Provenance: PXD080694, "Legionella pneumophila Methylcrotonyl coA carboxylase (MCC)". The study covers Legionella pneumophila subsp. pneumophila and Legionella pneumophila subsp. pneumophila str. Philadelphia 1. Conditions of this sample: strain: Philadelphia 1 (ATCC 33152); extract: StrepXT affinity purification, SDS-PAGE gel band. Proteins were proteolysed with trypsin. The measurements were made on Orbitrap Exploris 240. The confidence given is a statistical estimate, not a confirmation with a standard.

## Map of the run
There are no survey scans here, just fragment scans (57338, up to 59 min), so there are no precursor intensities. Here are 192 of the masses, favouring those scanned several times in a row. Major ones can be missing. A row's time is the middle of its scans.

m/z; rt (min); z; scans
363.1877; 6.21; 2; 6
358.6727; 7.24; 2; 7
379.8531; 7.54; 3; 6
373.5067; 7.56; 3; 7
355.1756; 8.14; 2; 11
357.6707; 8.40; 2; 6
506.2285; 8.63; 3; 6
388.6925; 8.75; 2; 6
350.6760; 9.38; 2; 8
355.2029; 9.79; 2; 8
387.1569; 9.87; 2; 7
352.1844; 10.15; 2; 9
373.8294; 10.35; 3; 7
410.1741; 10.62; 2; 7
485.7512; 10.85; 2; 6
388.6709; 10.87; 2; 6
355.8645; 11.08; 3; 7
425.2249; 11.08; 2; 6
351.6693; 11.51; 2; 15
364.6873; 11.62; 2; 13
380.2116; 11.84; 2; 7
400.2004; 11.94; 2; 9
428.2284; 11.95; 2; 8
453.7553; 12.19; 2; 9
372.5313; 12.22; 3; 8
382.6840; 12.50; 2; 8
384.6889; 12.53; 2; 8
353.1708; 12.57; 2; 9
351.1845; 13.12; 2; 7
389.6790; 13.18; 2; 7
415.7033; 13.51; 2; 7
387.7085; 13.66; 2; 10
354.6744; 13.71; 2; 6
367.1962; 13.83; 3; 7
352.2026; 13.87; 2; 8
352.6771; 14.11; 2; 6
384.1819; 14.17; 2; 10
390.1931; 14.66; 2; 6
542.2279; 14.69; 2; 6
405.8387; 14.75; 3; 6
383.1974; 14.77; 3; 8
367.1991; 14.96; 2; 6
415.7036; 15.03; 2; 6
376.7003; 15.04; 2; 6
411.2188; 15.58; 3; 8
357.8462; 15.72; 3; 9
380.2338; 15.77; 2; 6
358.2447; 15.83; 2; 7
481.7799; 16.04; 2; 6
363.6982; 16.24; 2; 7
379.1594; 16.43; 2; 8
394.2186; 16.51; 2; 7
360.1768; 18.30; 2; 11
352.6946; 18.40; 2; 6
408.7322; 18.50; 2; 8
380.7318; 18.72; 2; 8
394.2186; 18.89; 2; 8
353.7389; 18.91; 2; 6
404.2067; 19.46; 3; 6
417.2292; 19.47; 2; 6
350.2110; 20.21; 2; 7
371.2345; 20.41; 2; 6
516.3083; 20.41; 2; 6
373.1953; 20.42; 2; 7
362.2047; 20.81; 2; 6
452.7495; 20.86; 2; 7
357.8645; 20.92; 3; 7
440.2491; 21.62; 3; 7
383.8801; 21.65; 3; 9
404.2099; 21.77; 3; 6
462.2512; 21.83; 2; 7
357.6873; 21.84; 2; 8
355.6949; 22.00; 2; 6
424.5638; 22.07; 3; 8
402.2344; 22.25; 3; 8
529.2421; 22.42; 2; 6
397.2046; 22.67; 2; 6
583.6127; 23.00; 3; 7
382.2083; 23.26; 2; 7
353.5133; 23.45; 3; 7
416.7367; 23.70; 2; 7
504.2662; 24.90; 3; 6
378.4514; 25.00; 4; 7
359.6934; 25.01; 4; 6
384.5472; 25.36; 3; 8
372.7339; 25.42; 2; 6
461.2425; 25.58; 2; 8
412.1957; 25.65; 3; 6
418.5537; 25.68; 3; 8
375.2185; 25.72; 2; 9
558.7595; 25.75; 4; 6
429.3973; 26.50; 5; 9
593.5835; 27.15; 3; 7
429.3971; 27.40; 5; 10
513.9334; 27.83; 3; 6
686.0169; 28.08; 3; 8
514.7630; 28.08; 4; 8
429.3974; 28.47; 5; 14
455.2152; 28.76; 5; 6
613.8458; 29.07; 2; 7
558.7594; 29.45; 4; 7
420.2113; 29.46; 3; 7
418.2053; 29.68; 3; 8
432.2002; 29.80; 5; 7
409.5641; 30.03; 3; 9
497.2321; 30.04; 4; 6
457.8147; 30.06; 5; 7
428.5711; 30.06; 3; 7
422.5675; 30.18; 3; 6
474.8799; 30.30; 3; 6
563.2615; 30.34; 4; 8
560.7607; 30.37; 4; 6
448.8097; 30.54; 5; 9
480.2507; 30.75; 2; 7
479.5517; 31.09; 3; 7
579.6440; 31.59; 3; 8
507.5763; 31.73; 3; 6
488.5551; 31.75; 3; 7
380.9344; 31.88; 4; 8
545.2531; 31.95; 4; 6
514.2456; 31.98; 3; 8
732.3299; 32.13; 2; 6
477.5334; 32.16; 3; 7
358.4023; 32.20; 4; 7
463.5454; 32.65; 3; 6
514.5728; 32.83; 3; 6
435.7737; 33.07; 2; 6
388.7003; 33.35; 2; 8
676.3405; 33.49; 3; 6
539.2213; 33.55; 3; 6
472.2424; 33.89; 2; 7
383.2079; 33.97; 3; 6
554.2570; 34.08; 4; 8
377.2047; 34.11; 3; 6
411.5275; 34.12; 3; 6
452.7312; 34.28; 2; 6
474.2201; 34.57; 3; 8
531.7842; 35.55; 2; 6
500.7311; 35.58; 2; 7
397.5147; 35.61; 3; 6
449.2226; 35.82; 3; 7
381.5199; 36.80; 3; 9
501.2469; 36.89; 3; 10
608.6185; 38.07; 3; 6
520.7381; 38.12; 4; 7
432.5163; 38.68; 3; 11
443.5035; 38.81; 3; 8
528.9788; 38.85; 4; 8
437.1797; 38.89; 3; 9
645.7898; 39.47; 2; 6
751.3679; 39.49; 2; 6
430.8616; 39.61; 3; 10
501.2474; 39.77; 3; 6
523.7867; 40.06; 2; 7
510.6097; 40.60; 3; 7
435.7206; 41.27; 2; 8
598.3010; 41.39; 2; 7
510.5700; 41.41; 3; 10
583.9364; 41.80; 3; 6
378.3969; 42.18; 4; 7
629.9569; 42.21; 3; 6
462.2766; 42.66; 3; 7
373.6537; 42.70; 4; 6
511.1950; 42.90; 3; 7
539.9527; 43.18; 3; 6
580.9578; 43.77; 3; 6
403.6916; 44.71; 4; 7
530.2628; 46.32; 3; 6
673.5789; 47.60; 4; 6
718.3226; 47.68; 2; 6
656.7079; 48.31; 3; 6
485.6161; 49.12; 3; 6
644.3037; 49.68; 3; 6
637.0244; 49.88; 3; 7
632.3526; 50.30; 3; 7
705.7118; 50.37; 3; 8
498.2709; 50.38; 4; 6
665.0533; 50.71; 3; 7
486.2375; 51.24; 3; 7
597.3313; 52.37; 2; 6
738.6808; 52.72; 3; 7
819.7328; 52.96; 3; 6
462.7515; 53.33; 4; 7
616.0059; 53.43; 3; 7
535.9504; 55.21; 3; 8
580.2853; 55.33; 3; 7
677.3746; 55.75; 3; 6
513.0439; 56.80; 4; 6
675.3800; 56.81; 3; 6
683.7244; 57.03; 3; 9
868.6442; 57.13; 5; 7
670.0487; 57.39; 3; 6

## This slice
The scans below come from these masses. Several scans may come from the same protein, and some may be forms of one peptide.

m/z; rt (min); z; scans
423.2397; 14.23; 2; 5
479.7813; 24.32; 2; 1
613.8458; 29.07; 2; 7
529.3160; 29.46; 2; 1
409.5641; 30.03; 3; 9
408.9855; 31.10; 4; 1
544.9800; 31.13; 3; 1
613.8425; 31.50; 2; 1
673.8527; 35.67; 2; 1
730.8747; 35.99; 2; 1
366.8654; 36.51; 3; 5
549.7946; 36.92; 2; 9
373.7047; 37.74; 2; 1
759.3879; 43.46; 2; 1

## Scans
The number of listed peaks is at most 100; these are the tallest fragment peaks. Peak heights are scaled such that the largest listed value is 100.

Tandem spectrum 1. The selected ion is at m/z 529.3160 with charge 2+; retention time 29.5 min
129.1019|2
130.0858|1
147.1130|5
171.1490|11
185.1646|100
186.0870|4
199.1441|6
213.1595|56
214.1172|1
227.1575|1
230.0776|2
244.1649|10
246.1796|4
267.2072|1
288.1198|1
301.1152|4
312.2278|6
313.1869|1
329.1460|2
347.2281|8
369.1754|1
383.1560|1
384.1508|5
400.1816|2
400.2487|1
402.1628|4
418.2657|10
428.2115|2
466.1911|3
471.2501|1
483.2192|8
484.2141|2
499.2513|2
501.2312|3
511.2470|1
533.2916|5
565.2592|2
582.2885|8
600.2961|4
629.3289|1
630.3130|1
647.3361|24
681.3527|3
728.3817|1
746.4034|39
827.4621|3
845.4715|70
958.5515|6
Candidate: VIVVNDATVK
Confidence in the match: 99%
Protein: Propionyl CoA carboxylase beta subunit (lpg1827, Q5ZUH1)
Peak assignments: y1-H2O 129.1019 | y1-NH3 130.0858 | y1 147.1130 | internal VV-CO 171.1490 | a2 185.1646 | internal VV 199.1441 | b2 213.1595 | internal VN 214.1172 | internal ND 230.0776 | y2 246.1796 | internal DAT 288.1198 | internal NDA 301.1152 | b3 312.2278 | internal VVN 313.1869 | internal VND 329.1460 | y3 347.2281 | internal VNDA 400.1816 | internal NDAT 402.1628 | y4 418.2657 | internal VVND 428.2115 | y5 533.2916 | y6-H2O 629.3289 | y6-NH3 630.3130 | y6 647.3361 | y7 746.4034 | y8-H2O 827.4621 | y8 845.4715 | y9 958.5515

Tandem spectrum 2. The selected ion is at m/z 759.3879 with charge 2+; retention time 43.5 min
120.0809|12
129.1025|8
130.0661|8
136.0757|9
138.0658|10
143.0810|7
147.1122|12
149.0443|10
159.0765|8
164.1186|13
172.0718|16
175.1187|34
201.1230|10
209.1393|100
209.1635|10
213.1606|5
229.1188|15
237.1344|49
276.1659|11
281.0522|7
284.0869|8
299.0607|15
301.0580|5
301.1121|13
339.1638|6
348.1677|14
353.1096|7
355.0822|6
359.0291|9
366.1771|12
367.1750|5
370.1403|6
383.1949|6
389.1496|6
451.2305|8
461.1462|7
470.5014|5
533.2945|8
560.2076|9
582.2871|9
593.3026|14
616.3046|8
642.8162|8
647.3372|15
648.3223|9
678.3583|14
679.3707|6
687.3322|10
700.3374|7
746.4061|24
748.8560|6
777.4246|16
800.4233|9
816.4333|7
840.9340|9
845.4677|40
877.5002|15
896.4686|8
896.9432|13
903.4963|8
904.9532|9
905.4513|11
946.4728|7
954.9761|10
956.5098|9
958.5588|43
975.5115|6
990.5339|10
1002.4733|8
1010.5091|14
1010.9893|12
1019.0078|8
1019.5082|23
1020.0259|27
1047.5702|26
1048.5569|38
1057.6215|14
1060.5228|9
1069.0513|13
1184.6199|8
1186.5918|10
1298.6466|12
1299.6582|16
Compared with scan 1, the neutral mass is about 460.14 Da heavier. The peaks in common include scan 1's y1, y5, y6, y7, y8 and y9.
Candidate: GNEC(+57.02)VIVVNDATVK
Confidence in the match: 99%
Protein: Propionyl CoA carboxylase beta subunit (lpg1827, Q5ZUH1)
Peak assignments: y1-H2O 129.1025 | y1 147.1122 | b2 172.0718 | b3-NH3 284.0869 | b3 301.1121 | b4 461.1462 | y5 533.2945 | b5 560.2076 | y6 647.3372 | y7 746.4061 | y8 845.4677 | y9 958.5588 | y10 1057.6215

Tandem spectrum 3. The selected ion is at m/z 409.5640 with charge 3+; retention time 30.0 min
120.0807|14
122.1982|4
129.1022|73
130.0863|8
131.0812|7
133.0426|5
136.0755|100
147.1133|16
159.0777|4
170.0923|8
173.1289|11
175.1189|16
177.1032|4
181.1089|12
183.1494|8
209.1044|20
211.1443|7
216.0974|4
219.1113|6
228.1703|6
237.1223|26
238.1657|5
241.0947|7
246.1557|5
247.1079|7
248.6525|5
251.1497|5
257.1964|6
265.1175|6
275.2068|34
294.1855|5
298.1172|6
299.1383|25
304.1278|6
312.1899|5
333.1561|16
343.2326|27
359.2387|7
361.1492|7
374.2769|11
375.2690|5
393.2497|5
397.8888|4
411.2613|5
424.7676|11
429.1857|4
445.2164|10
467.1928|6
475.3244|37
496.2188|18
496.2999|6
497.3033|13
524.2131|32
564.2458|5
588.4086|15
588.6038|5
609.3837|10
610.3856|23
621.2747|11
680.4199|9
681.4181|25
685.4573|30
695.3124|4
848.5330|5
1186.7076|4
Candidate: GGTYYPLTVKK
Confidence in the match: 99%
Protein: Propionyl CoA carboxylase beta subunit (lpg1827, Q5ZUH1)
Peak assignments: y1-H2O 129.1022 | y1-NH3 130.0863 | internal GT-CO 131.0812 | Imm-Y 136.0755 | y1 147.1133 | internal GT 159.0777 | internal PL-CO 183.1494 | internal PL 211.1443 | b3 216.0974 | internal VK 228.1703 | internal TY-CO 237.1223 | y4++ 238.1657 | internal TY-H2O 247.1079 | y2-H2O 257.1964 | internal TY 265.1175 | y2 275.2068 | internal PLT 312.1899 | y6++ 343.2326 | b4-H2O 361.1492 | y3 374.2769 | internal PLTV 411.2613 | y7++ 424.7676 | y4 475.3244 | b5-H2O 524.2131 | y5 588.4086 | b6-H2O 621.2747 | y6 685.4573 | y7 848.5330

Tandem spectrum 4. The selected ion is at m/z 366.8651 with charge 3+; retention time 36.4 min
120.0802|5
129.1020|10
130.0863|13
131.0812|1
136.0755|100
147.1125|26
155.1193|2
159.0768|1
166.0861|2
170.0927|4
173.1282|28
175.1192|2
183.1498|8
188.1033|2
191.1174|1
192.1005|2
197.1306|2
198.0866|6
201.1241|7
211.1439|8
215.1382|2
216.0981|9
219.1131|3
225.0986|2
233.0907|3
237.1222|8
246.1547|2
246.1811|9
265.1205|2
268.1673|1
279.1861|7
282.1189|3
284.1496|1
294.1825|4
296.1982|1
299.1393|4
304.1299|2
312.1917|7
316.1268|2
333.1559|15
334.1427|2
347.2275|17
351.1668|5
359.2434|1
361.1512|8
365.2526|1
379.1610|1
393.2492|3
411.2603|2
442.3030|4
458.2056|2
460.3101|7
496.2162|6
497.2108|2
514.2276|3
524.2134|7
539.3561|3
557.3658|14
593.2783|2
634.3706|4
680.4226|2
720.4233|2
Against scan 3, this peptide measures about 128.10 Da lighter. Shared peaks include scan 3's b3 and y1. Moved by the same mass, divided by the ion's charge: that scan's y3 to 246.1811 (y2 here), y4 to 347.2275 (y3 here), y5 to 460.3101 (y4 here), y6 to 557.3658 (y5 here), y6++ to 279.1861 (y5++ here).
Candidate: GGTYYPLTVK
Confidence in the match: 99%
Protein: Propionyl CoA carboxylase beta subunit (lpg1827, Q5ZUH1)
Peak assignments: y1-H2O 129.1020 | y1-NH3 130.0863 | internal GT-CO 131.0812 | Imm-Y 136.0755 | y1 147.1125 | internal GT 159.0768 | internal TV-CO 173.1282 | internal PL-CO 183.1498 | a3 188.1033 | b3-H2O 198.0866 | internal TV 201.1241 | internal PL 211.1439 | internal LT 215.1382 | b3 216.0981 | y2 246.1811 | y5++ 279.1861 | internal PLT-H2O 294.1825 | internal PLT 312.1917 | y3 347.2275 | a4 351.1668 | b4-H2O 361.1512 | b4 379.1610 | internal PLTV 411.2603 | y4-H2O 442.3030 | y4 460.3101 | b5-H2O 524.2134 | y5-H2O 539.3561 | y5 557.3658 | y6 720.4233

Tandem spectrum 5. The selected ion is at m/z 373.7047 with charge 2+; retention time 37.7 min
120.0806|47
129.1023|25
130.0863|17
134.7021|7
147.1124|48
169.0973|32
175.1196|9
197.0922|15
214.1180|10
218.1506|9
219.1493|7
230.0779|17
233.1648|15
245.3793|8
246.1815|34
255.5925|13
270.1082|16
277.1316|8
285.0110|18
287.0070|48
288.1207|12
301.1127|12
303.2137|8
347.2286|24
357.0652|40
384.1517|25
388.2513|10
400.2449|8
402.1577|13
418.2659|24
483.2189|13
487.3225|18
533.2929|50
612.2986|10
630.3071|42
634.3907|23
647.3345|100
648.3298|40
Compared with scan 1, this peptide measures about 311.22 Da lighter. The peaks in common include that scan's y1, y2, y3, y4, y5 and y6.
Candidate: VNDATVK
Confidence in the match: 99%
Protein: Propionyl CoA carboxylase beta subunit (lpg1827, Q5ZUH1)
Peak assignments: y1-H2O 129.1023 | y1-NH3 130.0863 | y1 147.1124 | b2-NH3 197.0922 | b2 214.1180 | internal ND 230.0779 | y2 246.1815 | internal DAT-H2O 270.1082 | internal DAT 288.1207 | internal NDA 301.1127 | y3 347.2286 | y4 418.2659 | b5-H2O 483.2189 | y5 533.2929 | y6-NH3 630.3071 | y6 647.3345

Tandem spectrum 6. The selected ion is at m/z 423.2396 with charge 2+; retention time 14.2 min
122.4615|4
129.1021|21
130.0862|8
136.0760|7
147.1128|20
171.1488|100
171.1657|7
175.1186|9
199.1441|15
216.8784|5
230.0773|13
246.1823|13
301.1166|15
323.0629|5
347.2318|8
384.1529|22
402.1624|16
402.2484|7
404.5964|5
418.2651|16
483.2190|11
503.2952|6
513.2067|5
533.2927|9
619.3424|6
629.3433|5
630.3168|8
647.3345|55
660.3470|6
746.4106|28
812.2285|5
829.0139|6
Against scan 5, the neutral mass is about 99.07 Da heavier. The peaks in common include scan 5's y1, y2, y3, y4, y5 and y6.
Candidate: VVNDATVK
Confidence in the match: 99%
Protein: Propionyl CoA carboxylase beta subunit (lpg1827, Q5ZUH1)
Peak assignments: y1-H2O 129.1021 | y1-NH3 130.0862 | y1 147.1128 | a2 171.1488 | b2 199.1441 | internal ND 230.0773 | y2 246.1823 | internal NDA 301.1166 | y3 347.2318 | internal NDAT 402.1624 | y4 418.2651 | y5 533.2927 | y6-NH3 630.3168 | y6 647.3345 | y7 746.4106

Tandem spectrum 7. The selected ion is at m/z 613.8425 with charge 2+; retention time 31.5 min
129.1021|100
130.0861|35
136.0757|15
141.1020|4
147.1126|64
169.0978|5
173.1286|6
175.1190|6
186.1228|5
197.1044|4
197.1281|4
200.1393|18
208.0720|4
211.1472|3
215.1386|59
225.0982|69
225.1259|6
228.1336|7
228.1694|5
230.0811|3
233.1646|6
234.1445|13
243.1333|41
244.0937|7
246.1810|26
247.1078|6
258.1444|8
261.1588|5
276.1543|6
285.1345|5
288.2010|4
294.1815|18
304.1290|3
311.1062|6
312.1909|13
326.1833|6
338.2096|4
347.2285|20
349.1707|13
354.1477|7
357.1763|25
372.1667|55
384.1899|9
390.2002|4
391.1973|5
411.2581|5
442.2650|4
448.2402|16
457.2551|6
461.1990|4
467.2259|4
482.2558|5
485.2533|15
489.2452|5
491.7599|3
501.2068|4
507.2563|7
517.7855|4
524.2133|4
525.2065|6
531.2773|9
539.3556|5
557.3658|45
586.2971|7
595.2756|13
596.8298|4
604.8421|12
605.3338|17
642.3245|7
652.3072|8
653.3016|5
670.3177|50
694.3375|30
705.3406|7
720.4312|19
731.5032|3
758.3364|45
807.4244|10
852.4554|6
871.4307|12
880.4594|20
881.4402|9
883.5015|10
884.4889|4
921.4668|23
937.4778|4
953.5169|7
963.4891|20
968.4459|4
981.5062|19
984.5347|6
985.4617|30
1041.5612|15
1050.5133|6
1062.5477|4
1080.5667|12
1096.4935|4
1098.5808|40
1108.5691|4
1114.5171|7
Compared with scan 4, this peptide measures about 128.10 Da heavier. Shared peaks include scan 4's y1, y2, y3, y5 and y6. Moved by the same mass: that scan's b4 to 507.2563 (b5 here).
Candidate: KGGTYYPLTVK
Confidence in the match: 99%
Protein: Propionyl CoA carboxylase beta subunit (lpg1827, Q5ZUH1)
Peak assignments: y1-H2O 129.1021 | y1-NH3 130.0861 | Imm-Y 136.0757 | y1 147.1126 | b2-NH3 169.0978 | b2 186.1228 | y2-H2O 228.1694 | y2 246.1810 | internal PLT-H2O 294.1815 | internal PLT 312.1909 | b4-H2O 326.1833 | y3 347.2285 | b7++ 384.1899 | internal PLTV 411.2581 | b9-H2O++ 482.2558 | b5-H2O 489.2452 | b5 507.2563 | y5-H2O 539.3556 | y5 557.3658 | precursor-H2O++ 604.8421 | precursor-NH3++ 605.3338 | a6 642.3245 | b6-H2O 652.3072 | b6 670.3177 | y6 720.4312 | a8 852.4554 | b8 880.4594 | y7 883.5015 | b9-H2O 963.4891 | b9 981.5062 | y8 984.5347 | y9 1041.5612 | b10 1080.5667 | y10 1098.5808

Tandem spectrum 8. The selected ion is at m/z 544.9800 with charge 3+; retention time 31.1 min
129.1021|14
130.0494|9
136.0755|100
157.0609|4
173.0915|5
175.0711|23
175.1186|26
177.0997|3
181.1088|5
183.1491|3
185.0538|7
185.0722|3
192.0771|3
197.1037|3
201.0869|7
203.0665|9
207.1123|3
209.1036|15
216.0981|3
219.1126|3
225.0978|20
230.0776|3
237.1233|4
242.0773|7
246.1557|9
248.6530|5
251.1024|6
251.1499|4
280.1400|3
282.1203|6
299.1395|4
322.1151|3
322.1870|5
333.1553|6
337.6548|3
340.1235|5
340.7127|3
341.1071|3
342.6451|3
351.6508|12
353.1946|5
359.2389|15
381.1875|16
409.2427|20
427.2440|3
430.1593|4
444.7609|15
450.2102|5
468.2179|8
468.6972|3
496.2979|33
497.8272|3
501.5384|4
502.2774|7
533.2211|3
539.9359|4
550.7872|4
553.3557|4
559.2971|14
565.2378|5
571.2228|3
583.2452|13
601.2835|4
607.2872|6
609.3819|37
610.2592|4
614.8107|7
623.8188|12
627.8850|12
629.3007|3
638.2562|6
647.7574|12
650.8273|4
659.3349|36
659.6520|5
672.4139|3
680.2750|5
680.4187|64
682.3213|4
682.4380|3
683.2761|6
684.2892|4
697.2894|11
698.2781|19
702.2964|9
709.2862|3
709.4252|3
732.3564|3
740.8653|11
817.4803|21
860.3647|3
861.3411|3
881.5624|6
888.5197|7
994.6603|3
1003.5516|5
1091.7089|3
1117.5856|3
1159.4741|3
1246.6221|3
Relative to scan 3, the neutral mass is about 406.25 Da heavier. Shared peaks include that scan's b3. Moved by the same mass, divided by the ion's charge: that scan's y1 to 553.3557 (y4 here), y4 to 881.5624 (y7 here), y5 to 994.6603 (y8 here), y6 to 1091.7089 (y9 here), y7++ to 627.8850 (y10++ here).
Candidate: GGTYYPLTVKKHLR
Confidence in the match: 98%
Protein: Propionyl CoA carboxylase beta subunit (lpg1827, Q5ZUH1)
Peak assignments: Imm-Y 136.0755 | y1 175.1186 | b3 216.0981 | y8++ 497.8272 | y4 553.3557 | y10++ 627.8850 | y11++ 709.4252 | y7 881.5624 | y8 994.6603 | y9 1091.7089

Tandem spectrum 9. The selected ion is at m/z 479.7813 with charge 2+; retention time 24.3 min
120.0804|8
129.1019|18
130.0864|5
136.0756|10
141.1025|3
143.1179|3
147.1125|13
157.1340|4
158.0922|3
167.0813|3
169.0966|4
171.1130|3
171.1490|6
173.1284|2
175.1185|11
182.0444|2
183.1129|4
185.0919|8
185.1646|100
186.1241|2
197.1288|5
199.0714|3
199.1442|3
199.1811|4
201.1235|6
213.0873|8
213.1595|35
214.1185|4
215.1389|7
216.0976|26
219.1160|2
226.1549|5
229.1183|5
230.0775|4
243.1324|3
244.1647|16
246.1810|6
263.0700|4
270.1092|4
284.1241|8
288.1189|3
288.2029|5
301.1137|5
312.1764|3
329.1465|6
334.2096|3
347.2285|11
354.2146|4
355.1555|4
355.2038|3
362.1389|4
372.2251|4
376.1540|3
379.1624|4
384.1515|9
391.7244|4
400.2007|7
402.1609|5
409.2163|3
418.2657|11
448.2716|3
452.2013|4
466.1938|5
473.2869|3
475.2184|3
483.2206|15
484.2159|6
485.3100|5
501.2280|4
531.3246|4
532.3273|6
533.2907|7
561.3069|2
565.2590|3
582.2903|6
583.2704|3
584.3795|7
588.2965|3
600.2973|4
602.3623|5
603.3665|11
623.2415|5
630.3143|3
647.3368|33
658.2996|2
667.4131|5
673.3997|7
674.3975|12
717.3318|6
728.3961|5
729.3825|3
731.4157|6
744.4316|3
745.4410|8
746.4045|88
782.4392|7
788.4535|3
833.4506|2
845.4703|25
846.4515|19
Relative to scan 1, this peptide measures about 99.07 Da lighter. Shared peaks include that scan's y1, y2, y3, y4, y5, y6, y7 and y8. Shifted by that mass: scan 1's b3 to 213.1595 (b2 here).
Candidate: IVVNDATVK
Confidence in the match: 99%
Protein: Propionyl CoA carboxylase beta subunit (lpg1827, Q5ZUH1)
Peak assignments: y1-H2O 129.1019 | y1-NH3 130.0864 | y1 147.1125 | internal VV-CO 171.1490 | a2 185.1646 | internal VN-CO 186.1241 | internal VV 199.1442 | y4-NH3++ 201.1235 | b2 213.1595 | internal VN 214.1185 | internal ND 230.0775 | y2 246.1810 | internal DAT-H2O 270.1092 | internal DAT 288.1189 | internal NDA 301.1137 | internal VND 329.1465 | y3 347.2285 | internal NDAT 402.1609 | y4 418.2657 | y5 533.2907 | y6-NH3 630.3143 | y6 647.3368 | y7-H2O 728.3961 | y7-NH3 729.3825 | y7 746.4045 | y8 845.4703

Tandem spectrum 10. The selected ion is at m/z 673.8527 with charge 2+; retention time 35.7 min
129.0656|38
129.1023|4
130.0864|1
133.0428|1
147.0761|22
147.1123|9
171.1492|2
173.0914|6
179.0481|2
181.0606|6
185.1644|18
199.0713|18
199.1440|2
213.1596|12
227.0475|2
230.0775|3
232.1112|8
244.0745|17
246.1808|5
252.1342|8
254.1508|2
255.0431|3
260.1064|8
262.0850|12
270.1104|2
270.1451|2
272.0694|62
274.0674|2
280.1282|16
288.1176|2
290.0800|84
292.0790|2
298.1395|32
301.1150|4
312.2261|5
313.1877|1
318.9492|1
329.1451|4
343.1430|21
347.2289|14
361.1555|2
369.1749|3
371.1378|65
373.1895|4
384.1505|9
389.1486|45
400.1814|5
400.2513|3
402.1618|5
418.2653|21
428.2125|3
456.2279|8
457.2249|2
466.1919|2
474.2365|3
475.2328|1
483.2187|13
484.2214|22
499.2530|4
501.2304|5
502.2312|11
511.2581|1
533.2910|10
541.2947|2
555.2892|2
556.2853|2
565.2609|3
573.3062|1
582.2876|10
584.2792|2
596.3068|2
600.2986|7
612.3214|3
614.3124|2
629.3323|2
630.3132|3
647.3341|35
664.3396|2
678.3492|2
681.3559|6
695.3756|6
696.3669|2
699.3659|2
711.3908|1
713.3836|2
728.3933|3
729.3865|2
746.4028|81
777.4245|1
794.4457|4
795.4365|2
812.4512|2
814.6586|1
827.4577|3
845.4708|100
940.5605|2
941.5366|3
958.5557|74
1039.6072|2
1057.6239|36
Against scan 2, the neutral mass is about 171.07 Da lighter. Recurring here: scan 2's y1, y5, y6, y7, y8, y9 and y10. Moved by the same mass: that scan's b4 to 290.0800 (b2 here).
Candidate: EC(+57.02)VIVVNDATVK
Confidence in the match: 99%
Protein: Propionyl CoA carboxylase beta subunit (lpg1827, Q5ZUH1)
Peak assignments: y1-H2O 129.1023 | y1-NH3 130.0864 | Imm-C(cam) 133.0428 | y1 147.1123 | internal VV-CO 171.1492 | internal AT 173.0914 | internal VI-CO 185.1644 | internal VV 199.1440 | internal VI 213.1596 | internal ND 230.0775 | internal C(+57.02)V-CO 232.1112 | y2 246.1808 | internal C(+57.02)V 260.1064 | a2 262.0850 | internal DAT-H2O 270.1104 | b2-H2O 272.0694 | internal DAT 288.1176 | b2 290.0800 | internal NDA 301.1150 | internal VIV 312.2261 | internal VVN 313.1877 | internal VND 329.1451 | y3 347.2289 | a3 361.1555 | b3-H2O 371.1378 | internal C(+57.02)VI 373.1895 | b3 389.1486 | internal VNDA 400.1814 | y4-H2O 400.2513 | internal NDAT 402.1618 | y4 418.2653 | internal VVND 428.2125 | a4 474.2365 | b4-H2O 484.2214 | b4 502.2312 | y5 533.2910 | y6-NH3 630.3132 | y6 647.3341 | y7-H2O 728.3933 | y7 746.4028 | y8-H2O 827.4577 | y8 845.4708 | y9-NH3 941.5366 | y9 958.5557 | y10-H2O 1039.6072 | y10 1057.6239

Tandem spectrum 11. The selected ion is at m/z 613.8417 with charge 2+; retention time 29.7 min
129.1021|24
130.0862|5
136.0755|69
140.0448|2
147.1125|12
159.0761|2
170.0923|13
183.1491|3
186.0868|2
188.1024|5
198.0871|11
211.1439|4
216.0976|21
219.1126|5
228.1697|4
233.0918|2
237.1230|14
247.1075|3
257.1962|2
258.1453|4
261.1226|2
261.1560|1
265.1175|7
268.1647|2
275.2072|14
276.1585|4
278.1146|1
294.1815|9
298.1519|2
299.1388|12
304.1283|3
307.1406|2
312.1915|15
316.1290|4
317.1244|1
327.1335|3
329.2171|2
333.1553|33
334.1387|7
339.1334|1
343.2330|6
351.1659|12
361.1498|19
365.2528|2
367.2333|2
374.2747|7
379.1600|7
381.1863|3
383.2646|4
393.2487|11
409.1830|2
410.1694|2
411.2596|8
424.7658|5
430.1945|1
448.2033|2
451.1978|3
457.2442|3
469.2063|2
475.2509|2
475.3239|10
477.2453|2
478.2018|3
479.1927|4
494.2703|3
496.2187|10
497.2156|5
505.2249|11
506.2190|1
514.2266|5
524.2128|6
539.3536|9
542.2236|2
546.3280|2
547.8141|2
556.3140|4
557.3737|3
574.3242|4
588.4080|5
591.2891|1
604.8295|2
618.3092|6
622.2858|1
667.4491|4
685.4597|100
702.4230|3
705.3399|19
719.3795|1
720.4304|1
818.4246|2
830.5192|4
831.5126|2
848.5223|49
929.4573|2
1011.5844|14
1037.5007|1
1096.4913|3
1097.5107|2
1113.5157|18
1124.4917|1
Same neutral mass as scan 3, at another charge and at about the same time. Shared peaks include scan 3's y2, y3, y4, y5, y6, y6++, y7 and y7++.
Candidate: GGTYYPLTVKK
Confidence in the match: 99%
Protein: Propionyl CoA carboxylase beta subunit (lpg1827, Q5ZUH1)
Peak assignments: y1-H2O 129.1021 | y1-NH3 130.0862 | Imm-Y 136.0755 | y1 147.1125 | internal GT 159.0761 | internal PL-CO 183.1491 | a3 188.1024 | b3-H2O 198.0871 | internal PL 211.1439 | b3 216.0976 | internal VK 228.1697 | internal TY-CO 237.1230 | internal TY-H2O 247.1075 | y2-H2O 257.1962 | internal YP 261.1226 | internal TY 265.1175 | y2 275.2072 | internal PLT-H2O 294.1815 | internal YY-CO 299.1388 | internal PLT 312.1915 | internal YY 327.1335 | internal TVK 329.2171 | y6++ 343.2330 | a4 351.1659 | b4-H2O 361.1498 | y3 374.2747 | b4 379.1600 | internal PLTV 411.2596 | y7++ 424.7658 | internal YPLT 475.2509 | y4 475.3239 | a5 514.2266 | b5-H2O 524.2128 | internal PLTVK 539.3536 | b5 542.2236 | y9-H2O++ 547.8141 | y5 588.4080 | y6-H2O 667.4491 | y6 685.4597 | y7-H2O 830.5192 | y7 848.5223 | y8 1011.5844

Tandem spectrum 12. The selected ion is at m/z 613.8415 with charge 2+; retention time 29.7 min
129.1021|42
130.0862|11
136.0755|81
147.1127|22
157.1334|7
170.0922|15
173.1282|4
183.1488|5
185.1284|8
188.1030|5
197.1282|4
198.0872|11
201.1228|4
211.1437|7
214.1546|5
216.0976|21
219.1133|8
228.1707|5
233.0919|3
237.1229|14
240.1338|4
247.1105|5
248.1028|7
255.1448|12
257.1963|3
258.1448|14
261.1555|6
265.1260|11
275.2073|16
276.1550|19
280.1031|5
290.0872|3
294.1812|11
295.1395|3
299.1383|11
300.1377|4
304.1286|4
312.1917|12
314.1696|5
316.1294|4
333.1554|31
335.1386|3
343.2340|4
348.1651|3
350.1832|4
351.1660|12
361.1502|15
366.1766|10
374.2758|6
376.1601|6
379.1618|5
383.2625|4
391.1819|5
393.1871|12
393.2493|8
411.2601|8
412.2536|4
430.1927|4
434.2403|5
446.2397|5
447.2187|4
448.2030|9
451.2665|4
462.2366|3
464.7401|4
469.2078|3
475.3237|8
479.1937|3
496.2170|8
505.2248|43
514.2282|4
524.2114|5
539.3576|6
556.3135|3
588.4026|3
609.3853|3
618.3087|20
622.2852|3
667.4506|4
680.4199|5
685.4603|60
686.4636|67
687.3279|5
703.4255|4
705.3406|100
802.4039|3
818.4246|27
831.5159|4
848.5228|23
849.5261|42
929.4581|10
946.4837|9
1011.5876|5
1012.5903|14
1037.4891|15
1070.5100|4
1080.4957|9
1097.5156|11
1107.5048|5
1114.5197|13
The same precursor as scan 11 and at about the same time. Recurring here: that scan's y2, y3, y4, y5, y6, y6++, y7 and y8.
Candidate: GGTYYPLTVKK
Confidence in the match: 99%
Protein: Propionyl CoA carboxylase beta subunit (lpg1827, Q5ZUH1)
Peak assignments: y1-H2O 129.1021 | y1-NH3 130.0862 | Imm-Y 136.0755 | y1 147.1127 | a3 188.1030 | b3-H2O 198.0872 | b3 216.0976 | y2-H2O 257.1963 | y2 275.2073 | internal PLT-H2O 294.1812 | internal PLT 312.1917 | y6++ 343.2340 | a4 351.1660 | b4-H2O 361.1502 | y3 374.2758 | b4 379.1618 | internal PLTV 411.2601 | y4 475.3237 | b5-H2O 524.2114 | internal PLTVK 539.3576 | y5 588.4026 | y6-H2O 667.4506 | y6 685.4603 | y7 848.5228 | y8 1011.5876

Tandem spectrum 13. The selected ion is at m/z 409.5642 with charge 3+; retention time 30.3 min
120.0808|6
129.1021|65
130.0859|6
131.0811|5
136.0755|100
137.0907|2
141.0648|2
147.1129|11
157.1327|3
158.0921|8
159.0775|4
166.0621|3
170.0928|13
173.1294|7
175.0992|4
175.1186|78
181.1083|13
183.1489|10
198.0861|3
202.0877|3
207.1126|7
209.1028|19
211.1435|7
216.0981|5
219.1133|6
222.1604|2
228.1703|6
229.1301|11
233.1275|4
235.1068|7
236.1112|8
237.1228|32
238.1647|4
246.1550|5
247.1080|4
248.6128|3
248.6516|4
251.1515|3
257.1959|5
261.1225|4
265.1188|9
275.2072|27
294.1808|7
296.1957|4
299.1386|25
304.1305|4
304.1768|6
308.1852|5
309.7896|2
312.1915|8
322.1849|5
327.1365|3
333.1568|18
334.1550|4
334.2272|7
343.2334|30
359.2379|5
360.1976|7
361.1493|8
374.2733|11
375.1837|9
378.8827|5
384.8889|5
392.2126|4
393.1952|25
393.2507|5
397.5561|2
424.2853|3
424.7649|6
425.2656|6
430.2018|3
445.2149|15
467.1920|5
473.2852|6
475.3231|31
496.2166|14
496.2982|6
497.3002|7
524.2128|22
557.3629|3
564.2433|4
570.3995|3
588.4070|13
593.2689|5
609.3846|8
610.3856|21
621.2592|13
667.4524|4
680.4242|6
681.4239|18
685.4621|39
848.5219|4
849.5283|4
The same precursor as scan 3 and at about the same time. Recurring here: that scan's y3, y4, y4++, y5, y6, y6++, y7 and y7++.
Candidate: GGTYYPLTVKK
Confidence in the match: 99%
Protein: Propionyl CoA carboxylase beta subunit (lpg1827, Q5ZUH1)
Peak assignments: y1-H2O 129.1021 | y1-NH3 130.0859 | Imm-Y 136.0755 | y1 147.1129 | b3-H2O 198.0861 | b3 216.0981 | y4++ 238.1647 | y2-H2O 257.1959 | y2 275.2072 | internal PLT-H2O 294.1808 | internal PLT 312.1915 | y6-H2O++ 334.2272 | y6++ 343.2334 | b4-H2O 361.1493 | y3 374.2733 | y7++ 424.7649 | y4 475.3231 | b5-H2O 524.2128 | y5-H2O 570.3995 | y5 588.4070 | b6-H2O 621.2592 | y6-H2O 667.4524 | y6 685.4621 | y7 848.5219 | y7 isotope 849.5283

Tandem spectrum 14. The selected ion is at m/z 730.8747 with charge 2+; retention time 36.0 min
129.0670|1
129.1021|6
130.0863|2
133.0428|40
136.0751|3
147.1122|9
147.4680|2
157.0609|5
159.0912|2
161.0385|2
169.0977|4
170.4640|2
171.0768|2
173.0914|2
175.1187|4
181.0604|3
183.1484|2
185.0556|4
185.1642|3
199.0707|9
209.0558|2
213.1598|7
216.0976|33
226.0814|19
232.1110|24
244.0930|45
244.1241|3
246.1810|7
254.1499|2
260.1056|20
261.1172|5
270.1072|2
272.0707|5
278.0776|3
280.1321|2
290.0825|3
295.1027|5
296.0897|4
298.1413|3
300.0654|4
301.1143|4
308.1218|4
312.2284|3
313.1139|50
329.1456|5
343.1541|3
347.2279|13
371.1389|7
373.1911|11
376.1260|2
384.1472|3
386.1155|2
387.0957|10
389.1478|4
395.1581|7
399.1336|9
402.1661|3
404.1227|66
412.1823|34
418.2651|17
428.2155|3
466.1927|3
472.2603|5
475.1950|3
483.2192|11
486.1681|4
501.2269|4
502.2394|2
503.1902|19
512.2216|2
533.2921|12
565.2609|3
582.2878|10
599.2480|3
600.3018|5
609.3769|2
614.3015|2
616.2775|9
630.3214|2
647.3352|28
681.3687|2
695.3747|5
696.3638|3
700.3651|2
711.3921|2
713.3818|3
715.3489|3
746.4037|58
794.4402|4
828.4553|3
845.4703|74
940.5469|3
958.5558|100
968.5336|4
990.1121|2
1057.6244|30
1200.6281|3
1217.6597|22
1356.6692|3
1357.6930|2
Compared with scan 2, this peptide measures about 57.03 Da lighter. The peaks in common include scan 2's y1, y5, y6, y7, y8, y9 and y10. Shifted by that mass: that scan's b3 to 244.0930 (b2 here), b4 to 404.1227 (b3 here), b5 to 503.1902 (b4 here).
Candidate: NEC(+57.02)VIVVNDATVK
Confidence in the match: 99%
Protein: Propionyl CoA carboxylase beta subunit (lpg1827, Q5ZUH1)
Peak assignments: y1-H2O 129.1021 | y1-NH3 130.0863 | Imm-C(cam) 133.0428 | y1 147.1122 | internal AT 173.0914 | internal VI-CO 185.1642 | internal VI 213.1598 | a2 216.0976 | b2-H2O 226.0814 | internal C(+57.02)V-CO 232.1110 | b2 244.0930 | y2 246.1810 | internal C(+57.02)V 260.1056 | internal EC(+57.02)-H2O 272.0707 | internal EC(+57.02) 290.0825 | internal NDA 301.1143 | internal VIV 312.2284 | internal VND 329.1456 | y3 347.2279 | internal EC(+57.02)V-H2O 371.1389 | internal C(+57.02)VI 373.1911 | a3 376.1260 | b3-H2O 386.1155 | b3-NH3 387.0957 | internal EC(+57.02)V 389.1478 | b3 404.1227 | y4 418.2651 | internal VVND 428.2155 | internal C(+57.02)VIV 472.2603 | a4 475.1950 | b4-NH3 486.1681 | b4 503.1902 | y5 533.2921 | b5-NH3 599.2480 | b5 616.2775 | y6 647.3352 | b6 715.3489 | y7 746.4037 | y8 845.4703 | y9-H2O 940.5469 | y9 958.5558 | y10 1057.6244 | y11-NH3 1200.6281 | y11 1217.6597

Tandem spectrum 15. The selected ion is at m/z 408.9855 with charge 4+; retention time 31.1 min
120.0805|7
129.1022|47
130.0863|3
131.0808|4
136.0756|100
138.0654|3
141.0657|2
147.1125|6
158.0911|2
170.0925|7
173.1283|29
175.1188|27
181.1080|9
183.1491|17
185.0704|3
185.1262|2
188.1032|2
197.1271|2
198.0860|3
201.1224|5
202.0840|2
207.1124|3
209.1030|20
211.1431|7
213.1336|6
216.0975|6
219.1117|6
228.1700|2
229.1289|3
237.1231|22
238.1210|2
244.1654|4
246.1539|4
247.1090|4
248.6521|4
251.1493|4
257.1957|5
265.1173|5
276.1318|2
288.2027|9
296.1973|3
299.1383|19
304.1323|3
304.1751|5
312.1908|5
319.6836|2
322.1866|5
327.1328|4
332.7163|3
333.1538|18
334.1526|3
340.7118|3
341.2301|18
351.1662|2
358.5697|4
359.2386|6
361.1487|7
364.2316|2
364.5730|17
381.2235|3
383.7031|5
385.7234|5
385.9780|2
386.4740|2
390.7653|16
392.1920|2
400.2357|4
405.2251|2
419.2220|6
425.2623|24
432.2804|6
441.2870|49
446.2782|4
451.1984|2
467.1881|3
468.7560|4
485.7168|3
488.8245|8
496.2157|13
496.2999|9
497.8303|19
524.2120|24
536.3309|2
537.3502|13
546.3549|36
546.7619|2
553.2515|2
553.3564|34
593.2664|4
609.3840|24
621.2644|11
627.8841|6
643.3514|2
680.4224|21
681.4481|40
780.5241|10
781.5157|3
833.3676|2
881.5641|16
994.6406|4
Same neutral mass as scan 8, at another charge and at about the same time. Recurring here: that scan's b3, y1, y4, y7, y8, y8++ and y10++.
Candidate: GGTYYPLTVKKHLR
Confidence in the match: 99%
Protein: Propionyl CoA carboxylase beta subunit (lpg1827, Q5ZUH1)
Peak assignments: Imm-Y 136.0756 | y1-NH3 158.0911 | internal TV-CO 173.1283 | y1 175.1188 | internal PL-CO 183.1491 | y4+++ 185.1262 | a3 188.1032 | b3-H2O 198.0860 | internal TV 201.1224 | internal PL 211.1431 | y3++ 213.1336 | b3 216.0975 | internal VK 228.1700 | internal TY-CO 237.1231 | internal TY-H2O 247.1090 | internal HL 251.1493 | internal KK 257.1957 | internal TY 265.1173 | y2 288.2027 | internal YY-CO 299.1383 | internal PLT 312.1908 | internal YY 327.1328 | y5-NH3++ 332.7163 | y5++ 341.2301 | b4-H2O 361.1487 | y9+++ 364.5730 | y6++ 390.7653 | y3 425.2623 | y7-H2O++ 432.2804 | y7++ 441.2870 | y8-H2O++ 488.8245 | y8++ 497.8303 | b5-H2O 524.2120 | y4-NH3 536.3309 | y9-H2O++ 537.3502 | y9++ 546.3549 | y4 553.3564 | b6-H2O 621.2644 | y10++ 627.8841 | y5 681.4481 | y6 780.5241 | y7 881.5641 | y8 994.6406

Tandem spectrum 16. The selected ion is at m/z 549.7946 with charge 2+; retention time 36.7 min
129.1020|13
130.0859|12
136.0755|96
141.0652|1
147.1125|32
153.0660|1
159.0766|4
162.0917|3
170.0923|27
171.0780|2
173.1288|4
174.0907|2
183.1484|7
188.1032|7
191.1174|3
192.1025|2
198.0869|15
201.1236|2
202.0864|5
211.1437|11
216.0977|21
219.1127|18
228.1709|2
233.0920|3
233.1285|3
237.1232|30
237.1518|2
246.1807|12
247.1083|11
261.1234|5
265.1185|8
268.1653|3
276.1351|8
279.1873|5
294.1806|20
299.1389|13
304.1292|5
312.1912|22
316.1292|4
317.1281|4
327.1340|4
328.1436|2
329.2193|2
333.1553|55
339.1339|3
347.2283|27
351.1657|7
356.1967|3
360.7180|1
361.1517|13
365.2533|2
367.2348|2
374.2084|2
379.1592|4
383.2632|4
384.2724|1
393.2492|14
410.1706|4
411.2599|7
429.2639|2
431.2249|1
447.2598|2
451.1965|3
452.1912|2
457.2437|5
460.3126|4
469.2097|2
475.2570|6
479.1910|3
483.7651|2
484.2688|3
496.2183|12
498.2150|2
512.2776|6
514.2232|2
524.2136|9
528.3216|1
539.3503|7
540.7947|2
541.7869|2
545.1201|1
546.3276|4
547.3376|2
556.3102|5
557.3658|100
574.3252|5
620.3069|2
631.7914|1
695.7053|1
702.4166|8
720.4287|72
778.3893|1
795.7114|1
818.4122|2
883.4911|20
The same neutral mass as scan 4, in a different charge state and at about the same time. Recurring here: scan 4's b4, y1, y2, y3, y4, y5, y5++ and y6.
Candidate: GGTYYPLTVK
Confidence in the match: 99%
Protein: Propionyl CoA carboxylase beta subunit (lpg1827, Q5ZUH1)
Peak assignments: y1-H2O 129.1020 | y1-NH3 130.0859 | Imm-Y 136.0755 | internal GT-H2O 141.0652 | y1 147.1125 | internal GT 159.0766 | internal TV-CO 173.1288 | internal PL-CO 183.1484 | a3 188.1032 | b3-H2O 198.0869 | internal TV 201.1236 | internal PL 211.1437 | b3 216.0977 | y2-H2O 228.1709 | internal YP-CO 233.1285 | internal TY-CO 237.1232 | y2 246.1807 | internal TY-H2O 247.1083 | internal YP 261.1234 | internal TY 265.1185 | y5++ 279.1873 | internal PLT-H2O 294.1806 | internal YY-CO 299.1389 | internal PLT 312.1912 | internal YY 327.1340 | y3-H2O 329.2193 | y3 347.2283 | a4 351.1657 | y6++ 360.7180 | b4-H2O 361.1517 | internal YPL 374.2084 | b4 379.1592 | internal PLTV 411.2599 | y4 460.3126 | internal YPLT 475.2570 | y8-H2O++ 483.7651 | y9-H2O++ 512.2776 | b5-H2O 524.2136 | y5-H2O 539.3503 | precursor-H2O++ 540.7947 | y5 557.3658 | y6-H2O 702.4166 | y6 720.4287 | y7 883.4911

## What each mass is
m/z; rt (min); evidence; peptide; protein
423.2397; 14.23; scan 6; VVNDATVK; Propionyl CoA carboxylase beta subunit (Q5ZUH1)
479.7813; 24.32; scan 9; IVVNDATVK; Propionyl CoA carboxylase beta subunit (Q5ZUH1)
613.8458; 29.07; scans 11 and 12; GGTYYPLTVKK; Propionyl CoA carboxylase beta subunit (Q5ZUH1)
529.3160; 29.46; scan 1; VIVVNDATVK; Propionyl CoA carboxylase beta subunit (Q5ZUH1)
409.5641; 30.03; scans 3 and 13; GGTYYPLTVKK; Propionyl CoA carboxylase beta subunit (Q5ZUH1)
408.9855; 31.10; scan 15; GGTYYPLTVKKHLR; Propionyl CoA carboxylase beta subunit (Q5ZUH1)
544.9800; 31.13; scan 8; GGTYYPLTVKKHLR; Propionyl CoA carboxylase beta subunit (Q5ZUH1)
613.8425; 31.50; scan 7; KGGTYYPLTVK; Propionyl CoA carboxylase beta subunit (Q5ZUH1)
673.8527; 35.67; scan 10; EC(+57.02)VIVVNDATVK; Propionyl CoA carboxylase beta subunit (Q5ZUH1)
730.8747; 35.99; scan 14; NEC(+57.02)VIVVNDATVK; Propionyl CoA carboxylase beta subunit (Q5ZUH1)
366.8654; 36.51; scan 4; GGTYYPLTVK; Propionyl CoA carboxylase beta subunit (Q5ZUH1)
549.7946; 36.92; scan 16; GGTYYPLTVK; Propionyl CoA carboxylase beta subunit (Q5ZUH1)
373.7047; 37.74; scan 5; VNDATVK; Propionyl CoA carboxylase beta subunit (Q5ZUH1)
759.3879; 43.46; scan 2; GNEC(+57.02)VIVVNDATVK; Propionyl CoA carboxylase beta subunit (Q5ZUH1)

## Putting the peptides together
- Scans 1, 2, 3, 4, 5, 6, 7, 8, 9, 10, 11, 12, 13, 14, 15 and 16: 11 peptides of Propionyl CoA carboxylase beta subunit (lpg1827, Q5ZUH1). These scans cover residues 100-127 of its 535 residues.